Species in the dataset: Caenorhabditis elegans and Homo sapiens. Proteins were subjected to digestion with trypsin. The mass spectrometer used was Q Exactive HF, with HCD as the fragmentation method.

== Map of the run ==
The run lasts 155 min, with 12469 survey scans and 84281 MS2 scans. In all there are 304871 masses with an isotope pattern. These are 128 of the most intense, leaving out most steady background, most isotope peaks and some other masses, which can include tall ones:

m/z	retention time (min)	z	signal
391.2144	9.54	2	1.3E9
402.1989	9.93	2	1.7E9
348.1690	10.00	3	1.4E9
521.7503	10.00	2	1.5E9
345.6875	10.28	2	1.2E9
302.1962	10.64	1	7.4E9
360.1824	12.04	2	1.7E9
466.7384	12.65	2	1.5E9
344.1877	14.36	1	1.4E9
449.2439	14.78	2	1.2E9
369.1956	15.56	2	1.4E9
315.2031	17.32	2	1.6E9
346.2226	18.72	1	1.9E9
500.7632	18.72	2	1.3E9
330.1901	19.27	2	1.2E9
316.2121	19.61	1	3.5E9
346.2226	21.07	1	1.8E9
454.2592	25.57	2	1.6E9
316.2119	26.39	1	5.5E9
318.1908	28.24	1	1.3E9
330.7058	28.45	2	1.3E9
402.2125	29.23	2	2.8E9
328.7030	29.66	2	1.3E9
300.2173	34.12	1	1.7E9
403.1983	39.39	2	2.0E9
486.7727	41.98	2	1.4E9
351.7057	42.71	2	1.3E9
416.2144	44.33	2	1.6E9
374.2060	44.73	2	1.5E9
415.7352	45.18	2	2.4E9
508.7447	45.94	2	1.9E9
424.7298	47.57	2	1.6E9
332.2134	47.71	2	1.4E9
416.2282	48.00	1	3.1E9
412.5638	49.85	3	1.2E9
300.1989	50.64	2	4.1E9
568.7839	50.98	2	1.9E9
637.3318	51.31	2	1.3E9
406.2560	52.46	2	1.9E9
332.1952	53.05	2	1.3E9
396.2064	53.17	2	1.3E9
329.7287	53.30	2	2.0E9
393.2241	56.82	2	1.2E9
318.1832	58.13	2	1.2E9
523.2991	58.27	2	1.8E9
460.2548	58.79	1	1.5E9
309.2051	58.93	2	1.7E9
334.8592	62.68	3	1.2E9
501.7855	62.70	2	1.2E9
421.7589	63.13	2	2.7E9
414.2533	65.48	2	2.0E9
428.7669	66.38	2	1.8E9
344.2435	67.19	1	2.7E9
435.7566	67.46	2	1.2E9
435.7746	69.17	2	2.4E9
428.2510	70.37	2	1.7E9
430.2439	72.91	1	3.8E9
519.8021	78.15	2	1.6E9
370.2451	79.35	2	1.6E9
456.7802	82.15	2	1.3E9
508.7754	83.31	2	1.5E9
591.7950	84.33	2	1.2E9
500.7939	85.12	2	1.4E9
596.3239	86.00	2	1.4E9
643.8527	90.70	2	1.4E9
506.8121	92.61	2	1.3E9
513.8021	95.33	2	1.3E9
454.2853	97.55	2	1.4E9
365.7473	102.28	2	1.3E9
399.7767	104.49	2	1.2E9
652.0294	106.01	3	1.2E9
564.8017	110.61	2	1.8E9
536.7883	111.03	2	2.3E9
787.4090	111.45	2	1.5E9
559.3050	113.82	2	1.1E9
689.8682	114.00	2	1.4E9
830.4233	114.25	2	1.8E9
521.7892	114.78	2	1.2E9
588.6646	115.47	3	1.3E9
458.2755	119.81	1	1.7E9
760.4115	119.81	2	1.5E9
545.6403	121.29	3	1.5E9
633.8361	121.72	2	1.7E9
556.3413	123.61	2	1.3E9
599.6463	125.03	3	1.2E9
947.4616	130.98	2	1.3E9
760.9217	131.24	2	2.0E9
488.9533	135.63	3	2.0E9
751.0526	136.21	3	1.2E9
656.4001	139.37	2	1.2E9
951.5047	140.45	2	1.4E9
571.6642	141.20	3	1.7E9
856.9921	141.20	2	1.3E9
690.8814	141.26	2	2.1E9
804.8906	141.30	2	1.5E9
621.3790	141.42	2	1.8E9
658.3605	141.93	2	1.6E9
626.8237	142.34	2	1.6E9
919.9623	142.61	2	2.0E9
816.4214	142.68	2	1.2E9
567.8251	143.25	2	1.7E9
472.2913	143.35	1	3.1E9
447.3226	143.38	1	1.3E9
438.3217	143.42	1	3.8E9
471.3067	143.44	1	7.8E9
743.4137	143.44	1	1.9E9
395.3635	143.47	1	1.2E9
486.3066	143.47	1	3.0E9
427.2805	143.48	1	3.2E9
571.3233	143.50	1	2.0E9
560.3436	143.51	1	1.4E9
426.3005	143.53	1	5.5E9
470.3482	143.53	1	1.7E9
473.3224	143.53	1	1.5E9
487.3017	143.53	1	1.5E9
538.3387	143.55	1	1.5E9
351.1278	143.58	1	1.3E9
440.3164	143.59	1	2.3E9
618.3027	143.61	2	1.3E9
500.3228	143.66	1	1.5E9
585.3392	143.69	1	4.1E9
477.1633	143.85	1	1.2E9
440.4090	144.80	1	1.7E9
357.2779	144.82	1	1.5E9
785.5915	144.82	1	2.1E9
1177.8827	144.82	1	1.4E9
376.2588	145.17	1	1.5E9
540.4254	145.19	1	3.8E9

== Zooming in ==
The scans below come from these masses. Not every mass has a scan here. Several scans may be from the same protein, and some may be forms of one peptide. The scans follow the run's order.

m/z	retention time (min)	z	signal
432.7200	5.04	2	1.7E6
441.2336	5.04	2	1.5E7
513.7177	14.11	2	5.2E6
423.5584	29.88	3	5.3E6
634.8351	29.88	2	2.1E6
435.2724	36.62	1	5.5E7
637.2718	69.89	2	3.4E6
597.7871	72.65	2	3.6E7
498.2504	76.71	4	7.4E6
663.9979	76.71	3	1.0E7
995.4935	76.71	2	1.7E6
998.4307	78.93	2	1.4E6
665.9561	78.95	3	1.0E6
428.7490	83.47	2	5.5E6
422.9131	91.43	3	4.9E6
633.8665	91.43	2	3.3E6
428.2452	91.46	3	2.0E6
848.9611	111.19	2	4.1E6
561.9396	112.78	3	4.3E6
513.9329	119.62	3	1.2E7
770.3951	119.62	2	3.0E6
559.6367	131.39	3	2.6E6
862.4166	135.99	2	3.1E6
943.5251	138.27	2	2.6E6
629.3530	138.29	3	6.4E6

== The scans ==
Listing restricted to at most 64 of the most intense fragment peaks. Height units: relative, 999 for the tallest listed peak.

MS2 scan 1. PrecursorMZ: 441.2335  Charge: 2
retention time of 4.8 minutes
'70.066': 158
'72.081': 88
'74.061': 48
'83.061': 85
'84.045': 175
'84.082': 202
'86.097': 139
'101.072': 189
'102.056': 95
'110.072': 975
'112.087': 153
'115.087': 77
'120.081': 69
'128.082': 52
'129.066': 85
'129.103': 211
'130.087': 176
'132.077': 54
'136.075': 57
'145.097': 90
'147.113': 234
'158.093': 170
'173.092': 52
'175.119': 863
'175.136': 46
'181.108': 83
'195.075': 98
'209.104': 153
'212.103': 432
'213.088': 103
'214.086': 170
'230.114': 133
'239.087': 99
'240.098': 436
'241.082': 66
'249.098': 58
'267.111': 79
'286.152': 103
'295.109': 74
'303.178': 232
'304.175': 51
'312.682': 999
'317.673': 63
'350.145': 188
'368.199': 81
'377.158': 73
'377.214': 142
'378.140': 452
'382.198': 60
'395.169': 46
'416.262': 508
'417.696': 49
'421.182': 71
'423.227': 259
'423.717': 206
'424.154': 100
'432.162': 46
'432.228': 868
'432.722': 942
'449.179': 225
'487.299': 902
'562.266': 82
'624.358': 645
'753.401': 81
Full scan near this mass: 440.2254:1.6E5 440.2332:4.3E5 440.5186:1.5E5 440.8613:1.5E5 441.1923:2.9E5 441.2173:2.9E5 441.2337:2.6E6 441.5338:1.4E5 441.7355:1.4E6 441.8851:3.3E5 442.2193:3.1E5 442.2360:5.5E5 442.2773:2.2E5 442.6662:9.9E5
Interpretation: QEHALQR 0.99
Matched peaks: 175.119 -> y(1); 303.178 -> y(2); 416.262 -> y(3); 487.299 -> y(4); 624.358 -> y(5); 312.682 -> y(5)²⁺; 753.401 -> y(6); 395.169 -> b(3); 158.093 -> y(1)-NH3; 286.152 -> y(2)-NH3; 368.199 -> y(6)-H2O²⁺; 240.098 -> b(2)-H2O; 241.082 -> b(2)-NH3; 377.158 -> b(3)-H2O; 378.140 -> b(3)-NH3; 449.179 -> b(4)-NH3; 562.266 -> b(5)-NH3; 101.072 -> a(1); 230.114 -> a(2); 432.228 -> prec-H2O²⁺; 432.722 -> prec-NH3²⁺; 181.108 -> HA-CO internal; 209.104 -> HA internal; 249.098 -> EH-H2O internal; 267.111 -> EH internal; 84.045 -> immonium E-H2O; 86.097 -> immonium L/I; 102.056 -> immonium E; 110.072 -> immonium H; 112.087 -> immonium R-NH3

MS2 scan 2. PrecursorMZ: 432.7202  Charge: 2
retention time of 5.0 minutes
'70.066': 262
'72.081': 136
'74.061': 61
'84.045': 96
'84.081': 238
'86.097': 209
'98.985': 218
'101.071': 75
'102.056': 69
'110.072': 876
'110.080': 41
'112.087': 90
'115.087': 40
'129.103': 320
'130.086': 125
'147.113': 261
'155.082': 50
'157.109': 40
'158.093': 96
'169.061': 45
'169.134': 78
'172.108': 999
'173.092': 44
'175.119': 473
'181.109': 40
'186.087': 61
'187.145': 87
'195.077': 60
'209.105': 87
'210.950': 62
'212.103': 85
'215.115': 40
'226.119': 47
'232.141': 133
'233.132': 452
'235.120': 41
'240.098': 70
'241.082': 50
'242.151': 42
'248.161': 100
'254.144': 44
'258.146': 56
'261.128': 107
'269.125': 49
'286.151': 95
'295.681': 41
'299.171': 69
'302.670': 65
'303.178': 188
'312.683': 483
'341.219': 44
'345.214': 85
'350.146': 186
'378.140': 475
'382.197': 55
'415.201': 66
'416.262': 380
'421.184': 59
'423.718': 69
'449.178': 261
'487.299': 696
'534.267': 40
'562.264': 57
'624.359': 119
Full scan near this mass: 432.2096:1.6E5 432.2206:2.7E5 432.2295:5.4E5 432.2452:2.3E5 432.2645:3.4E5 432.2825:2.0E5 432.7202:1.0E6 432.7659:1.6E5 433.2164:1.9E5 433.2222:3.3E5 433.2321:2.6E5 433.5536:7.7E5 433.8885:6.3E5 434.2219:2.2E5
Compared with scan 1, the neutral mass is about 17.03 Da lighter. Recurring here: scan 1's y(1), y(2), y(3), y(4), y(5) and y(5)²⁺. Moved by the same mass: scan 1's b(3) to 378.140.
Interpretation: (pyro)-QEHALQR 0.98
Matched peaks: 175.119 -> y(1); 303.178 -> y(2); 416.262 -> y(3); 487.299 -> y(4); 624.359 -> y(5); 312.683 -> y(5)²⁺; 241.082 -> b(2); 378.140 -> b(3); 449.178 -> b(4); 562.264 -> b(5); 157.109 -> y(1)-H2O; 158.093 -> y(1)-NH3; 286.151 -> y(2)-NH3; 84.045 -> a(1); 350.146 -> a(3); 421.184 -> a(4); 534.267 -> a(5); 423.718 -> prec-H2O²⁺; 181.109 -> HA-CO internal; 209.105 -> HA internal; 242.151 -> LQ internal; 86.097 -> immonium L/I; 101.071 -> immonium Q; 102.056 -> immonium E; 110.072 -> immonium H; 112.087 -> immonium R-NH3

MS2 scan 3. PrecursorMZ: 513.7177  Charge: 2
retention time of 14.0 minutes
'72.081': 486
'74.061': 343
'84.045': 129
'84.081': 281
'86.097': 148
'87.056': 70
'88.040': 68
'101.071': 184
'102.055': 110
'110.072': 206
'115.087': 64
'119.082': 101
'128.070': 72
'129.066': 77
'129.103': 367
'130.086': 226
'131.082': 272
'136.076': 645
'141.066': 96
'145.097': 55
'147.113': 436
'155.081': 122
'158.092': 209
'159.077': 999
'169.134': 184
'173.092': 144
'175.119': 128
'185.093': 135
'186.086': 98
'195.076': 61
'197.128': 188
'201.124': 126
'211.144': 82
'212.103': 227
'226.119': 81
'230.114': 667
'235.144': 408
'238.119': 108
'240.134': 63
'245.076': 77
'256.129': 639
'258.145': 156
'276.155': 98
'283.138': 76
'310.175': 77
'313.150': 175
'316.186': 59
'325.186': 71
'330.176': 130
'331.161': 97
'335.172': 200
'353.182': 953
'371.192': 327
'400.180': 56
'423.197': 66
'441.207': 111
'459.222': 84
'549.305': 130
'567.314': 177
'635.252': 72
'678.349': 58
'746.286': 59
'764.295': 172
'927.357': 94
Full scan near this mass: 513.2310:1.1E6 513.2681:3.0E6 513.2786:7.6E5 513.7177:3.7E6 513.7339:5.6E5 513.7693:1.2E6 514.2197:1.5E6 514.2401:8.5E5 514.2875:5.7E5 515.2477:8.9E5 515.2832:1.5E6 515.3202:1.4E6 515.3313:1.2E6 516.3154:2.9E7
Interpretation: VYEDEDEK 0.99
Matched peaks: 147.113 -> y(1); 276.155 -> y(2); 635.252 -> y(5); 764.295 -> y(6); 927.357 -> y(7); 129.103 -> y(1)-H2O; 130.086 -> y(1)-NH3; 258.145 -> y(2)-H2O; 746.286 -> y(6)-H2O; 235.144 -> a(2); 72.081 -> immonium V; 84.045 -> immonium E-H2O; 84.081 -> immonium K-NH3; 88.040 -> immonium D; 102.055 -> immonium E; 136.076 -> immonium Y

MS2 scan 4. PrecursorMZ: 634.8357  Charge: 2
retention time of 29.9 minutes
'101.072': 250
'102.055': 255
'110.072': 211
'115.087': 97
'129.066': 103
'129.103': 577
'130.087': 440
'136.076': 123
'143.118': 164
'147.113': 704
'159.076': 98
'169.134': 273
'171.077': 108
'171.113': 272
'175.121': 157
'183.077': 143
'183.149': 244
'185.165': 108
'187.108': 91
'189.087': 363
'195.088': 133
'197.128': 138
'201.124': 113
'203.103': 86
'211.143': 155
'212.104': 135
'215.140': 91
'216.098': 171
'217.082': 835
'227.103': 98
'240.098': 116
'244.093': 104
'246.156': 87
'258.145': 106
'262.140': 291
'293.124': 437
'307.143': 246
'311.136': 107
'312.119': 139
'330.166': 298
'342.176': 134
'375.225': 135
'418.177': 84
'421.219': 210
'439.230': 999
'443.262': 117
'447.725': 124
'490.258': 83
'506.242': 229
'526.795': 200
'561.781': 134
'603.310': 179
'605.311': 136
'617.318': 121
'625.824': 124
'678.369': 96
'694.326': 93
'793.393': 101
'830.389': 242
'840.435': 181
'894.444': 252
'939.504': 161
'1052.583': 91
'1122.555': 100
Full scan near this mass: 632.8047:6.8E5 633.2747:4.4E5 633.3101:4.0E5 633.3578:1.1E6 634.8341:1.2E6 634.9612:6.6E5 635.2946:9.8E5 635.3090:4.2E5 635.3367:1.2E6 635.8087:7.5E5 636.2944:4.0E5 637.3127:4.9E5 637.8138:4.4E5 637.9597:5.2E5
Interpretation: SELVGRHDLDK 0.99
Matched peaks: 147.113 -> y(1); 262.140 -> y(2); 375.225 -> y(3); 840.435 -> y(7); 939.504 -> y(8); 1052.583 -> y(9); 526.795 -> y(9)²⁺; 217.082 -> b(2); 330.166 -> b(3); 894.444 -> b(8); 447.725 -> b(8)²⁺; 1122.555 -> b(10); 561.781 -> b(10)²⁺; 129.103 -> y(1)-H2O; 130.087 -> y(1)-NH3; 189.087 -> a(2); 625.824 -> prec-H2O²⁺; 102.055 -> immonium E; 110.072 -> immonium H

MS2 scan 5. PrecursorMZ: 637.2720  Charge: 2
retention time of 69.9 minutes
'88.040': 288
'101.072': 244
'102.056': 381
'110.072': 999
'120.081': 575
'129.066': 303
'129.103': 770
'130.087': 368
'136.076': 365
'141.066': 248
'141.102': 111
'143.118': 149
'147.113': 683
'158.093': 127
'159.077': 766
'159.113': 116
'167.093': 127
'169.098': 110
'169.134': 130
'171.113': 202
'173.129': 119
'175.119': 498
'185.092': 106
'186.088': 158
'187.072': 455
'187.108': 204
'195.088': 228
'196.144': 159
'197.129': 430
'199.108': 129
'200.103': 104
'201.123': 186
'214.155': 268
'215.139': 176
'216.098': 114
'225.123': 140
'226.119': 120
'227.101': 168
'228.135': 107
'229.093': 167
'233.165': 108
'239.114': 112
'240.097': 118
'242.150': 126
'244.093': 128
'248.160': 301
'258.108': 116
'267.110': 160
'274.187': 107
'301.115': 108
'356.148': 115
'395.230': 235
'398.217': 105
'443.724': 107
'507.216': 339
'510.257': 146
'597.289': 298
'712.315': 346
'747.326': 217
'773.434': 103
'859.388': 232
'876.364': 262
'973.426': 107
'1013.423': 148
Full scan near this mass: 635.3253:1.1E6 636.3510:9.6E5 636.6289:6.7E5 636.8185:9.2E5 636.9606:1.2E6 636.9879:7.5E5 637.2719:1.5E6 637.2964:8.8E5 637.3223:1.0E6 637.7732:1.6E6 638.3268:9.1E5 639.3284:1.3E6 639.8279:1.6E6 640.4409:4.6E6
Interpretation: DANNFDSDFTK 0.99
Matched peaks: 147.113 -> y(1); 248.160 -> y(2); 395.230 -> y(3); 510.257 -> y(4); 597.289 -> y(5); 712.315 -> y(6); 859.388 -> y(7); 973.426 -> y(8); 187.072 -> b(2); 301.115 -> b(3); 129.103 -> y(1)-H2O; 130.087 -> y(1)-NH3; 88.040 -> a(1); 159.077 -> a(2); 120.081 -> immonium F

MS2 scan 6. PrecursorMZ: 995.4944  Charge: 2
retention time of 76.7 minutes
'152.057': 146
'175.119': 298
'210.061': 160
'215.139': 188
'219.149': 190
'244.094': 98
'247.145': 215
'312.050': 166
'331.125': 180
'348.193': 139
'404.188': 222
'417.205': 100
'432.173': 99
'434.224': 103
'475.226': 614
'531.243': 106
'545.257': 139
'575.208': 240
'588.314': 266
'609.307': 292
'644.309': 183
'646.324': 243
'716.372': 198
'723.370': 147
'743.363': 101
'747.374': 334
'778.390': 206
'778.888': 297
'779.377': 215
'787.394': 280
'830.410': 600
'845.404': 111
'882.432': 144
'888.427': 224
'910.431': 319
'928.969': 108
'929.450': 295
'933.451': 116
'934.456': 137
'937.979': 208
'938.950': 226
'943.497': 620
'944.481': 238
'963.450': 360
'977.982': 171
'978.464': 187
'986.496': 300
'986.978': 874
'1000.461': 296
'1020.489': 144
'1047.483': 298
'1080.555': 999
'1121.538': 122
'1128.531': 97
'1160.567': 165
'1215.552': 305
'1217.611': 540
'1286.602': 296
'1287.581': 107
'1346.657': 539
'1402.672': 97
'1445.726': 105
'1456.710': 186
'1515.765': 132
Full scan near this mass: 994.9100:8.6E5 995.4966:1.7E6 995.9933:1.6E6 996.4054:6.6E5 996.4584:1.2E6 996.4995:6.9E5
Interpretation: LTSDQVEHHLNQIANRD 0.99
Matched peaks: 404.188 -> y(3); 475.226 -> y(4); 588.314 -> y(5); 716.372 -> y(6); 830.410 -> y(7); 943.497 -> y(8); 1080.555 -> y(9); 1217.611 -> y(10); 609.307 -> y(10)²⁺; 1346.657 -> y(11); 1445.726 -> y(12); 723.370 -> y(12)²⁺; 787.394 -> y(13)²⁺; 888.427 -> y(15)²⁺; 938.950 -> y(16)²⁺; 215.139 -> b(2); 417.205 -> b(4); 545.257 -> b(5); 910.431 -> b(8); 1047.483 -> b(9); 1160.567 -> b(10); 1402.672 -> b(12); 1515.765 -> b(13); 928.969 -> b(16)²⁺; 778.390 -> y(13)-H2O²⁺; 778.888 -> y(13)-NH3²⁺; 882.432 -> a(8); 986.496 -> prec-H2O²⁺; 986.978 -> prec-NH3²⁺; 244.094 -> DQ internal; 331.125 -> SDQ internal; 432.173 -> TSDQ internal

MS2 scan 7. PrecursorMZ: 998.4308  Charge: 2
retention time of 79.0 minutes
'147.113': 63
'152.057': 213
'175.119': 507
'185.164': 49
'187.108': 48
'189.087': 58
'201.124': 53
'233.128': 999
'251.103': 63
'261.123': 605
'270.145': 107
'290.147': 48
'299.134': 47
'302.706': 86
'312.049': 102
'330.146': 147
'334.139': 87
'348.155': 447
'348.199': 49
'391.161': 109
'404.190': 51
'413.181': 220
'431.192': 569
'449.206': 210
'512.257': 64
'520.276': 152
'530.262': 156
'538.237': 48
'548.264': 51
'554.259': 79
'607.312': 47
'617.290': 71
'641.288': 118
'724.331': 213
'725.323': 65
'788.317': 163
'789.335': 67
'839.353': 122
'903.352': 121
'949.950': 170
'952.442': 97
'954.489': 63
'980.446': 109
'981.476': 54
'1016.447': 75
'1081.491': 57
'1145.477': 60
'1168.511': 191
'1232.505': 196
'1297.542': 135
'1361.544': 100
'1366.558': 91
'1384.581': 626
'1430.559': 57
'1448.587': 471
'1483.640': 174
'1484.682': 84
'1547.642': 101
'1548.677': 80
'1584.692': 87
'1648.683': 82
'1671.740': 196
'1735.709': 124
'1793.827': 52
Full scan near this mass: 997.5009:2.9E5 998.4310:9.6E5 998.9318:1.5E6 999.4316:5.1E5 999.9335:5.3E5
Interpretation: PYSTVSESEIDM(ox)STYDR 0.99
Matched peaks: 175.119 -> y(1); 290.147 -> y(2); 554.259 -> y(4); 641.288 -> y(5); 788.317 -> y(6); 903.352 -> y(7); 1016.447 -> y(8); 1145.477 -> y(9); 1232.505 -> y(10); 1361.544 -> y(11); 1448.587 -> y(12); 1547.642 -> y(13); 1648.683 -> y(14); 1735.709 -> y(15); 261.123 -> b(2); 348.155 -> b(3); 449.206 -> b(4); 548.264 -> b(5); 839.353 -> y(7)-CH4SO; 952.442 -> y(8)-CH4SO; 1168.511 -> y(10)-CH4SO; 1384.581 -> y(12)-CH4SO; 1430.559 -> y(12)-H2O; 1584.692 -> y(14)-CH4SO; 1671.740 -> y(15)-CH4SO; 330.146 -> b(3)-H2O; 431.192 -> b(4)-H2O; 530.262 -> b(5)-H2O; 617.290 -> b(6)-H2O; 233.128 -> a(2); 520.276 -> a(5); 187.108 -> VS internal; 189.087 -> ST internal; 201.124 -> TV internal; 251.103 -> YS internal

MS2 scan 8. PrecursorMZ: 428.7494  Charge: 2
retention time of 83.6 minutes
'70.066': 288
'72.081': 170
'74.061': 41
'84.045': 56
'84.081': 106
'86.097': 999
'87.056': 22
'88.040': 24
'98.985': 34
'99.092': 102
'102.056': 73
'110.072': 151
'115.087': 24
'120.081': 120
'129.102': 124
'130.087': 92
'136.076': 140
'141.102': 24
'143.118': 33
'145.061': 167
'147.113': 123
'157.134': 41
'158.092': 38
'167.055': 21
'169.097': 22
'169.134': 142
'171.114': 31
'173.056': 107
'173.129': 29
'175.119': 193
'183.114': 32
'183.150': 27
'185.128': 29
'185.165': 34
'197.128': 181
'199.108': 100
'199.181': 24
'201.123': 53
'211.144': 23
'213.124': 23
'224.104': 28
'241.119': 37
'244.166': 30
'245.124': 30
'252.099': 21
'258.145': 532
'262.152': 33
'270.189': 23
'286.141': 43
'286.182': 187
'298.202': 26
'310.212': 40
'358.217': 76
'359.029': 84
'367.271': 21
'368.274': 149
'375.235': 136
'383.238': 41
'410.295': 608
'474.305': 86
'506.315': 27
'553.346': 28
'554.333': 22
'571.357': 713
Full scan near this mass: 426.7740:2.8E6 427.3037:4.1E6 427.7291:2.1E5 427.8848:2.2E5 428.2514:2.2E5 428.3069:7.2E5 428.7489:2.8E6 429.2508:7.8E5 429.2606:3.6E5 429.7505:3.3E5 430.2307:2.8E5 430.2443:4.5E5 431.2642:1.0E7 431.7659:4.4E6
Interpretation: SPTPVLSR 0.75; alternatively none of these 0.25
Matched peaks: 175.119 -> y(1); 262.152 -> y(2); 375.235 -> y(3); 474.305 -> y(4); 571.357 -> y(5); 286.182 -> y(5)²⁺; 286.141 -> b(3); 158.092 -> y(1)-NH3; 245.124 -> y(2)-NH3; 553.346 -> y(5)-H2O; 554.333 -> y(5)-NH3; 258.145 -> a(3); 169.134 -> PV-CO internal; 171.114 -> PT-CO internal; 173.129 -> LS-CO internal; 183.114 -> LS-H2O internal; 197.128 -> PV internal; 199.108 -> PT internal; 201.123 -> LS internal; 310.212 -> PVL internal; 70.066 -> immonium P; 72.081 -> immonium V; 74.061 -> immonium T; 86.097 -> immonium L/I

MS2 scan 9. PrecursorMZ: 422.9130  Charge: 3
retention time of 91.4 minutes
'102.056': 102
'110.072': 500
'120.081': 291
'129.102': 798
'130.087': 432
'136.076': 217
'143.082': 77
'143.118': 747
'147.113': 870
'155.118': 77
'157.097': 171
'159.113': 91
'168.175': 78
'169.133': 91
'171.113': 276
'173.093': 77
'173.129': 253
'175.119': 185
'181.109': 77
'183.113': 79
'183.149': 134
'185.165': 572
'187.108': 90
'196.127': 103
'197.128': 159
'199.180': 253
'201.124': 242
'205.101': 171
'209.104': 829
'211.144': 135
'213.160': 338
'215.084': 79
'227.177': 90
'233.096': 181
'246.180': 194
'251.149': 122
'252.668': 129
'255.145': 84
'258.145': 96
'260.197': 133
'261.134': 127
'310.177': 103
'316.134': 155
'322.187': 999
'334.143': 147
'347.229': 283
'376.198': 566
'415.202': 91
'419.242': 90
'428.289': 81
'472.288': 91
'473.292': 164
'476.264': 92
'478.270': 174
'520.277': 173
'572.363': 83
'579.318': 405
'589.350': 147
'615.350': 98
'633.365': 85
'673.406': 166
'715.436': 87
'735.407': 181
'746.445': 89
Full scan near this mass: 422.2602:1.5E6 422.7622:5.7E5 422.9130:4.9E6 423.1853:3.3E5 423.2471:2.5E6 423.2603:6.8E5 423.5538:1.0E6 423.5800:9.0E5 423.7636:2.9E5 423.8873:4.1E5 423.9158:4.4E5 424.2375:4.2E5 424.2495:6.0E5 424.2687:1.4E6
Interpretation: AHIPIGVTMTVK 0.99
Matched peaks: 147.113 -> y(1); 246.180 -> y(2); 347.229 -> y(3); 478.270 -> y(4); 579.318 -> y(5); 735.407 -> y(7); 209.104 -> b(2); 322.187 -> b(3); 419.242 -> b(4); 589.350 -> b(6); 129.102 -> y(1)-H2O; 130.087 -> y(1)-NH3; 181.109 -> a(2); 258.145 -> GVT internal; 316.134 -> TMT-H2O internal; 334.143 -> TMT internal; 110.072 -> immonium H

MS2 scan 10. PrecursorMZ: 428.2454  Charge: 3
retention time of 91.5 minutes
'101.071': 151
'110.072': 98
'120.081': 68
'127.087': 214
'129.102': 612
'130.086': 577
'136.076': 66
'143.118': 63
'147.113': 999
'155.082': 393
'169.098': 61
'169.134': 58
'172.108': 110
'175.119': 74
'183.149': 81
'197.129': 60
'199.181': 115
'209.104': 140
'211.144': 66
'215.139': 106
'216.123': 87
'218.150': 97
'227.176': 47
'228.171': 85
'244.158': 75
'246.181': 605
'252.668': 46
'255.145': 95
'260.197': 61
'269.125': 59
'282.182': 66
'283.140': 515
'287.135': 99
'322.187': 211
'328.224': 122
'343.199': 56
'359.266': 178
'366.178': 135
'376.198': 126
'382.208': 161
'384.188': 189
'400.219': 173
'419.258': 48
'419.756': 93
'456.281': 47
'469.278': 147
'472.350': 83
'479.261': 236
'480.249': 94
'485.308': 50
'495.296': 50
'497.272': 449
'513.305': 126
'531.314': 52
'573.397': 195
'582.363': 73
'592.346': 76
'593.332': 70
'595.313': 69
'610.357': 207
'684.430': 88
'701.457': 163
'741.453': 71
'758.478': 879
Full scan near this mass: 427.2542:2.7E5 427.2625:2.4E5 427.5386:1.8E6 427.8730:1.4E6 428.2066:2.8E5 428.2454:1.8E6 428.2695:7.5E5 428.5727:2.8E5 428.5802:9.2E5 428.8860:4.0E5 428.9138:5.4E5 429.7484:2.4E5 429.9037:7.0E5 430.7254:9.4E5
Against scan 9, the neutral mass is about 16.00 Da heavier. The peaks in common include scan 9's b(2), b(3), y(1) and y(2). Shifted by that mass: scan 9's y(5) to 595.313.
Interpretation: AHIPIGVTM(ox)TVK 0.90
Matched peaks: 147.113 -> y(1); 246.181 -> y(2); 595.313 -> y(5); 209.104 -> b(2); 322.187 -> b(3); 129.102 -> y(1)-H2O; 130.086 -> y(1)-NH3; 228.171 -> y(2)-H2O; 531.314 -> y(5)-CH4SO; 110.072 -> immonium H

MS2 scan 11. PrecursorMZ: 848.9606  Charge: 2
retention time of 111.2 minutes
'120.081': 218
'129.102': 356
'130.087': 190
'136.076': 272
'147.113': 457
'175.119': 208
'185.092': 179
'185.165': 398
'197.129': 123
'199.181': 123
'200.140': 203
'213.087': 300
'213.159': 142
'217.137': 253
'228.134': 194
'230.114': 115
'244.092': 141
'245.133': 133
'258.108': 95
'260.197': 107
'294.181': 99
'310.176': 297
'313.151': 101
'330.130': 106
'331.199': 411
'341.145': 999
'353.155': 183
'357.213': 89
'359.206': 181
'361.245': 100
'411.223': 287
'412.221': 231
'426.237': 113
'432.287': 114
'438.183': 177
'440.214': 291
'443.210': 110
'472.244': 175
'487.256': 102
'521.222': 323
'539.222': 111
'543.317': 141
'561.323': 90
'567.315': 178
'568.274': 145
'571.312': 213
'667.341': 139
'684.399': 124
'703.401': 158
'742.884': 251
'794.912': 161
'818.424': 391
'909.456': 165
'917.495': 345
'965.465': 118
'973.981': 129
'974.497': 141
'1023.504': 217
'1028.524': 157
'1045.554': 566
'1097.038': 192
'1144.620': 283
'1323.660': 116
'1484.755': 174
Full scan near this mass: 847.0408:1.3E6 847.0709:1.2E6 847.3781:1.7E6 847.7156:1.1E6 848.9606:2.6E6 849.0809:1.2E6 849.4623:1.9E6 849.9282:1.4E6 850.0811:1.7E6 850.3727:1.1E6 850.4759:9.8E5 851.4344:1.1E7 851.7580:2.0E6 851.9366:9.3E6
Interpretation: IVPDQVQVDAAEATLK 0.99
Matched peaks: 147.113 -> y(1); 260.197 -> y(2); 361.245 -> y(3); 561.323 -> y(5); 703.401 -> y(7); 818.424 -> y(8); 917.495 -> y(9); 1045.554 -> y(10); 1144.620 -> y(11); 1484.755 -> y(14); 742.884 -> y(14)²⁺; 213.159 -> b(2); 129.102 -> y(1)-H2O; 130.087 -> y(1)-NH3; 543.317 -> y(5)-H2O; 1028.524 -> y(10)-NH3; 185.165 -> a(2); 258.108 -> DAA internal; 341.145 -> PDQ internal; 440.214 -> VPDQ internal; 568.274 -> PDQVQ internal; 667.341 -> PDQVQV internal

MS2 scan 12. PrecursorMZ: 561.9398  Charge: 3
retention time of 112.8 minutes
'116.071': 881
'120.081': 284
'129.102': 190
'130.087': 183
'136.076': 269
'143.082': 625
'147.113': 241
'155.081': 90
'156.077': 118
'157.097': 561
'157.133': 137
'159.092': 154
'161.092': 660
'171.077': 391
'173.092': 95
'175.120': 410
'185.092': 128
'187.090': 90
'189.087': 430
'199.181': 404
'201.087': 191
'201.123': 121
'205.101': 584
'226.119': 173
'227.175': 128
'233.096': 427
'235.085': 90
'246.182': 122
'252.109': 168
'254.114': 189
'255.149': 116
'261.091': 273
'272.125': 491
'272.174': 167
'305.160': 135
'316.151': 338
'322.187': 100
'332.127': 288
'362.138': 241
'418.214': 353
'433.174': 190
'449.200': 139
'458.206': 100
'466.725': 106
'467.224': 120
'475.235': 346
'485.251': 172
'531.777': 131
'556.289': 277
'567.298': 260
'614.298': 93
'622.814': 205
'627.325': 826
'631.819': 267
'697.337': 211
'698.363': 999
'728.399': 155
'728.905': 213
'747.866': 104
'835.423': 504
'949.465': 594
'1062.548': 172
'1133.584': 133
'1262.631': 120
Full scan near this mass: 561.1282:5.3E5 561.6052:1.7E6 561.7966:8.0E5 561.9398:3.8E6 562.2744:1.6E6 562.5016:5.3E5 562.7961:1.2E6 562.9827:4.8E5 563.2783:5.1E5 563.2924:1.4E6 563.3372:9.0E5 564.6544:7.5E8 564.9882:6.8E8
Interpretation: STTMEAINHAAAYFR as its M+1 isotope 0.99
Matched peaks: 175.120 -> y(1); 322.187 -> y(2); 485.251 -> y(3); 556.289 -> y(4); 627.325 -> y(5); 698.363 -> y(6); 835.423 -> y(7); 418.214 -> y(7)²⁺; 949.465 -> y(8); 475.235 -> y(8)²⁺; 1062.548 -> y(9); 531.777 -> y(9)²⁺; 1133.584 -> y(10); 567.298 -> y(10)²⁺; 1262.631 -> y(11); 631.819 -> y(11)²⁺; 697.337 -> y(12)²⁺; 747.866 -> y(13)²⁺; 189.087 -> b(2); 305.160 -> y(2)-NH3; 466.725 -> y(8)-NH3²⁺; 622.814 -> y(11)-H2O²⁺; 171.077 -> b(2)-H2O; 272.125 -> b(3)-H2O; 161.092 -> a(2); 143.082 -> AA internal; 173.092 -> EA-CO internal; 201.087 -> EA internal; 205.101 -> TM-CO internal; 233.096 -> TM internal; 252.109 -> NH internal; 261.091 -> ME internal; 332.127 -> MEA internal; 362.138 -> TME internal; 433.174 -> TMEA internal; 120.081 -> immonium F; 136.076 -> immonium Y; 467.224 -> y(8)-NH3²⁺ isotope

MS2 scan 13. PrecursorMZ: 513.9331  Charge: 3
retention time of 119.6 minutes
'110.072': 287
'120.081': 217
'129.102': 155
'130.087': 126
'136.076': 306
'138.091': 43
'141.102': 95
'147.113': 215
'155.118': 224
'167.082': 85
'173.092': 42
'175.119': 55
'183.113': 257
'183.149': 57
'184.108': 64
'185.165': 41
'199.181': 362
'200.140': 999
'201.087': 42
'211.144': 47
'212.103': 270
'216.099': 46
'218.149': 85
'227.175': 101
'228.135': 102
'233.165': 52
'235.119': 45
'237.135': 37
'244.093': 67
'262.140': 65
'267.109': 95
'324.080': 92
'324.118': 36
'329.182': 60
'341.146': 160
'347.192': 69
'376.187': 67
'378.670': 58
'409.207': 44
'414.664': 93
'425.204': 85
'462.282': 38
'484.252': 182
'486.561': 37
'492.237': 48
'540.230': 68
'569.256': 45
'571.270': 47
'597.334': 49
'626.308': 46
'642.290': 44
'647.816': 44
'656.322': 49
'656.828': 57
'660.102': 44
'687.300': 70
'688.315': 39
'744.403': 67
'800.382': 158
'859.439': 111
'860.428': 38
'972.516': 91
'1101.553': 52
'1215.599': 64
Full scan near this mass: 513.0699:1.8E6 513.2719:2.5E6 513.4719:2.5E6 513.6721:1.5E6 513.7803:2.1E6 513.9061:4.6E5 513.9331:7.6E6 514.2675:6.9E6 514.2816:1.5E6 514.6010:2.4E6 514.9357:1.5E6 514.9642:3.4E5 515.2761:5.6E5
Interpretation: NLPNELDFLHEAK 0.99
Matched peaks: 147.113 -> y(1); 218.149 -> y(2); 347.192 -> y(3); 484.252 -> y(4); 597.334 -> y(5); 744.403 -> y(6); 859.439 -> y(7); 972.516 -> y(8); 1101.553 -> y(9); 1215.599 -> y(10); 656.828 -> y(11)²⁺; 228.135 -> b(2); 129.102 -> y(1)-H2O; 130.087 -> y(1)-NH3; 329.182 -> y(3)-H2O; 647.816 -> y(11)-H2O²⁺; 200.140 -> a(2); 173.092 -> EA-CO internal; 183.149 -> LP-CO internal; 184.108 -> PN-CO internal; 201.087 -> EA internal; 211.144 -> LP internal; 212.103 -> PN internal; 216.099 -> NE-CO internal; 244.093 -> NE internal; 267.109 -> HE internal; 341.146 -> PNE internal; 376.187 -> LDF internal; 569.256 -> PNELD internal; 110.072 -> immonium H; 120.081 -> immonium F

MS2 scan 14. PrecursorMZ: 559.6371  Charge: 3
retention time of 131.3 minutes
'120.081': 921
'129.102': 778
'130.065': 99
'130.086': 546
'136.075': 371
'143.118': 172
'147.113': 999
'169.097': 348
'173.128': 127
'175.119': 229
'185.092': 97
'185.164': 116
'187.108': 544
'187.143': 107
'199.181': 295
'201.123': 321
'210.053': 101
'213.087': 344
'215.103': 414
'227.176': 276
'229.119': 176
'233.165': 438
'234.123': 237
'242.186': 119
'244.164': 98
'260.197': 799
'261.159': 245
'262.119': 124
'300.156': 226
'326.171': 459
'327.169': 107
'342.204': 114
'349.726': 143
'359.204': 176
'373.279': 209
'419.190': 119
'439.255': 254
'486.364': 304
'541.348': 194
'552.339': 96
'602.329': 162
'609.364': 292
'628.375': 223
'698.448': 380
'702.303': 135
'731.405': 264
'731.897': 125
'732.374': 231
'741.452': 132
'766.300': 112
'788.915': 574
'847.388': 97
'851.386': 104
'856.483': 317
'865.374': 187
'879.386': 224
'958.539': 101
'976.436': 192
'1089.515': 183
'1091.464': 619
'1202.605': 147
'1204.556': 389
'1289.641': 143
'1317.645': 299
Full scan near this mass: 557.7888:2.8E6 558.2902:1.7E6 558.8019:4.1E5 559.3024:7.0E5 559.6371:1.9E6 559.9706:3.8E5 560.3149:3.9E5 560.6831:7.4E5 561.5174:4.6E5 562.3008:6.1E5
Interpretation: VDEDSRYIPDLLLK as its M+1 isotope 0.99
Matched peaks: 147.113 -> y(1); 260.197 -> y(2); 373.279 -> y(3); 187.143 -> y(3)²⁺; 486.364 -> y(4); 698.448 -> y(6); 349.726 -> y(6)²⁺; 609.364 -> y(10)²⁺; 731.405 -> y(12)²⁺; 788.915 -> y(13)²⁺; 215.103 -> b(2); 702.303 -> b(6); 865.374 -> b(7); 129.102 -> y(1)-H2O; 130.086 -> y(1)-NH3; 242.186 -> y(2)-H2O; 187.108 -> a(2); 326.171 -> IPD internal; 342.204 -> DLL internal; 439.255 -> IPDL internal; 552.339 -> PDLLL internal; 136.075 -> immonium Y

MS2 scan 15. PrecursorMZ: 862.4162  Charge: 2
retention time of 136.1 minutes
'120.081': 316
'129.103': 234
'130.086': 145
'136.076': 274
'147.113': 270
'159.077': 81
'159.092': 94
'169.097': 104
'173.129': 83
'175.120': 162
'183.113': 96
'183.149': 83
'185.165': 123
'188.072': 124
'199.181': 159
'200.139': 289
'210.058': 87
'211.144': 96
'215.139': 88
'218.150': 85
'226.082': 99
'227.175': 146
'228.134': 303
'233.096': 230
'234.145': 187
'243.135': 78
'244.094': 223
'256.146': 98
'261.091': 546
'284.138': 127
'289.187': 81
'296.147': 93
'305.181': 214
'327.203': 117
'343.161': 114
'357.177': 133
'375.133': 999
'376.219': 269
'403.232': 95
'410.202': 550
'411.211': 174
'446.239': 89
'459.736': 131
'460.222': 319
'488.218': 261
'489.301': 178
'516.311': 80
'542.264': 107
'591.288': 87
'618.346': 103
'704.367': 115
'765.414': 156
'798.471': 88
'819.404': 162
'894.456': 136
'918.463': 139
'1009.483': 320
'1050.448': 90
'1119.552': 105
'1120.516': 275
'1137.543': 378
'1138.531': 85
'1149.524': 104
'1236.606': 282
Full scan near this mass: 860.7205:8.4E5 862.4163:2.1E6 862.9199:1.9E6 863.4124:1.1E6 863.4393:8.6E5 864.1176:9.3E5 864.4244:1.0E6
Interpretation: MENLVQDEFELAASK 0.99
Matched peaks: 147.113 -> y(1); 234.145 -> y(2); 305.181 -> y(3); 376.219 -> y(4); 489.301 -> y(5); 618.346 -> y(6); 765.414 -> y(7); 894.456 -> y(8); 1009.483 -> y(9); 1137.543 -> y(10); 1236.606 -> y(11); 261.091 -> b(2); 375.133 -> b(3); 488.218 -> b(4); 129.103 -> y(1)-H2O; 130.086 -> y(1)-NH3; 1120.516 -> y(10)-NH3; 233.096 -> a(2); 460.222 -> a(4); 159.077 -> AS internal; 200.139 -> NL-CO internal; 215.139 -> EL-CO internal; 226.082 -> EN-H2O internal; 228.134 -> NL internal; 243.135 -> EL internal; 244.094 -> EN internal; 327.203 -> NLV internal; 343.161 -> VQD internal; 357.177 -> ENL internal; 120.081 -> immonium F

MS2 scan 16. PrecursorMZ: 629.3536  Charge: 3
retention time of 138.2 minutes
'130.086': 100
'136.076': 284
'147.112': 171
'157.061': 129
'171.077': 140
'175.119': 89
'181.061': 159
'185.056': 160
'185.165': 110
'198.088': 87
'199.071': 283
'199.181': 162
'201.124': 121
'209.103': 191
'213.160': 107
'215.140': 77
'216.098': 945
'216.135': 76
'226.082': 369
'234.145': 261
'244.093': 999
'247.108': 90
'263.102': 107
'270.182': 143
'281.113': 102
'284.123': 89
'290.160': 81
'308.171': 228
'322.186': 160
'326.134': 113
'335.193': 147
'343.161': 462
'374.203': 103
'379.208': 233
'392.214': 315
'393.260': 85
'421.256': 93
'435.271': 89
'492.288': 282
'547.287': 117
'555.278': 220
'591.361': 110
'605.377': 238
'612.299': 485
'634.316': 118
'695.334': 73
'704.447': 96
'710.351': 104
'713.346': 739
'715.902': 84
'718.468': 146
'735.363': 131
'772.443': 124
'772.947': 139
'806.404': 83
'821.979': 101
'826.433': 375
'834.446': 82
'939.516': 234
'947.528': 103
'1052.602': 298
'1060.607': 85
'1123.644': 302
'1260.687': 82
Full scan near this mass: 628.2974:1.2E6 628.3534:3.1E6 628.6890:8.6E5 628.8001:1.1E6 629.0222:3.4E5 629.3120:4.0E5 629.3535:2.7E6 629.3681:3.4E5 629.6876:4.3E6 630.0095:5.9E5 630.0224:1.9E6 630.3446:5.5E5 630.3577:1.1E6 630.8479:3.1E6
Interpretation: NEVIGLHALLITGYGTSK 0.99
Matched peaks: 147.112 -> y(1); 234.145 -> y(2); 335.193 -> y(3); 392.214 -> y(4); 555.278 -> y(5); 612.299 -> y(6); 713.346 -> y(7); 826.433 -> y(8); 939.516 -> y(9); 1052.602 -> y(10); 1123.644 -> y(11); 1260.687 -> y(12); 715.902 -> y(14)²⁺; 772.443 -> y(15)²⁺; 821.979 -> y(16)²⁺; 244.093 -> b(2); 343.161 -> b(3); 834.446 -> b(8); 947.528 -> b(9); 1060.607 -> b(10); 130.086 -> y(1)-NH3; 216.135 -> y(2)-H2O; 374.203 -> y(4)-H2O; 695.334 -> y(7)-H2O; 226.082 -> b(2)-H2O; 326.134 -> b(3)-NH3; 216.098 -> a(2); 185.165 -> VI-CO internal; 209.103 -> HA internal; 213.160 -> VI internal; 215.140 -> IT internal; 270.182 -> VIG internal; 308.171 -> GLH internal; 322.186 -> LHA internal; 379.208 -> GLHA internal; 421.256 -> IGLH internal; 435.271 -> LHAL internal; 136.076 -> immonium Y; 772.947 -> y(15)²⁺ isotope

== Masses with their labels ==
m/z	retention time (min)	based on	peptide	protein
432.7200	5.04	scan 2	(pyro)-QEHALQR	Mitochondrial import inner membrane translocase subunit Tim21 (Q9TXR7)
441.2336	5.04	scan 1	QEHALQR	Mitochondrial import inner membrane translocase subunit Tim21 (Q9TXR7)
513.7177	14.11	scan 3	VYEDEDEK	hrpu-2
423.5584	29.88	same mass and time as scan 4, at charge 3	SELVGRHDLDK	C26B2.7
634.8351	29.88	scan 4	SELVGRHDLDK	C26B2.7
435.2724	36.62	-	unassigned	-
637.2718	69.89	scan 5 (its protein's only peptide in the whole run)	DANNFDSDFTK	pkc-1 (rests on one peptide)
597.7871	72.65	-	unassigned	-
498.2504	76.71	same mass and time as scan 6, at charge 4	LTSDQVEHHLNQIANRD	pas-1
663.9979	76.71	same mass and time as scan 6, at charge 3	LTSDQVEHHLNQIANRD	pas-1
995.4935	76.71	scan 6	LTSDQVEHHLNQIANRD	pas-1
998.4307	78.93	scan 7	PYSTVSESEIDM(ox)STYDR	mrpl-48
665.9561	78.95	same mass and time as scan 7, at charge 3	PYSTVSESEIDM(ox)STYDR	mrpl-48
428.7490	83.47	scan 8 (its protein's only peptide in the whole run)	SPTPVLSR (uncertain)	SORBS1, if the peptide is right (rests on one peptide)
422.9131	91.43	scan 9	AHIPIGVTMTVK	mrpl-48
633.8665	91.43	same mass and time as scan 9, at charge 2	AHIPIGVTMTVK	mrpl-48
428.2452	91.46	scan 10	AHIPIGVTM(ox)TVK	mrpl-48
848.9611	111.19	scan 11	IVPDQVQVDAAEATLK	BAR domain-containing protein (G5EF57)
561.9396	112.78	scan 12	STTMEAINHAAAYFR as its M+1 isotope	B0252.5
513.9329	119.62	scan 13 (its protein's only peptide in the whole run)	NLPNELDFLHEAK	ABC1 atypical kinase-like domain-containing protein (O17735) (rests on one peptide)
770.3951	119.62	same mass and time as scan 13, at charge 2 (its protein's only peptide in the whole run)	NLPNELDFLHEAK	ABC1 atypical kinase-like domain-containing protein (O17735) (rests on one peptide)
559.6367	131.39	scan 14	VDEDSRYIPDLLLK as its M+1 isotope	mrpl-48
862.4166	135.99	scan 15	MENLVQDEFELAASK	B0252.5
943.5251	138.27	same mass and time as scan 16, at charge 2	NEVIGLHALLITGYGTSK	Pept_C1 domain-containing protein (Q21810)
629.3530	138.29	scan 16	NEVIGLHALLITGYGTSK	Pept_C1 domain-containing protein (Q21810)

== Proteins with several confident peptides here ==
- Scans 7, 9, 10 and 14: 3 peptides of Small ribosomal subunit protein uS10 domain-containing protein (mrpl-48, O44159). These scans cover residues 99-115, 136-147 and 152-165 of its 186 residues.
- Scans 12 and 15: 2 peptides of Uncharacterized protein B0252.5 (B0252.5, Q10918). These scans cover residues 57-71 and 186-200 of its 209 residues.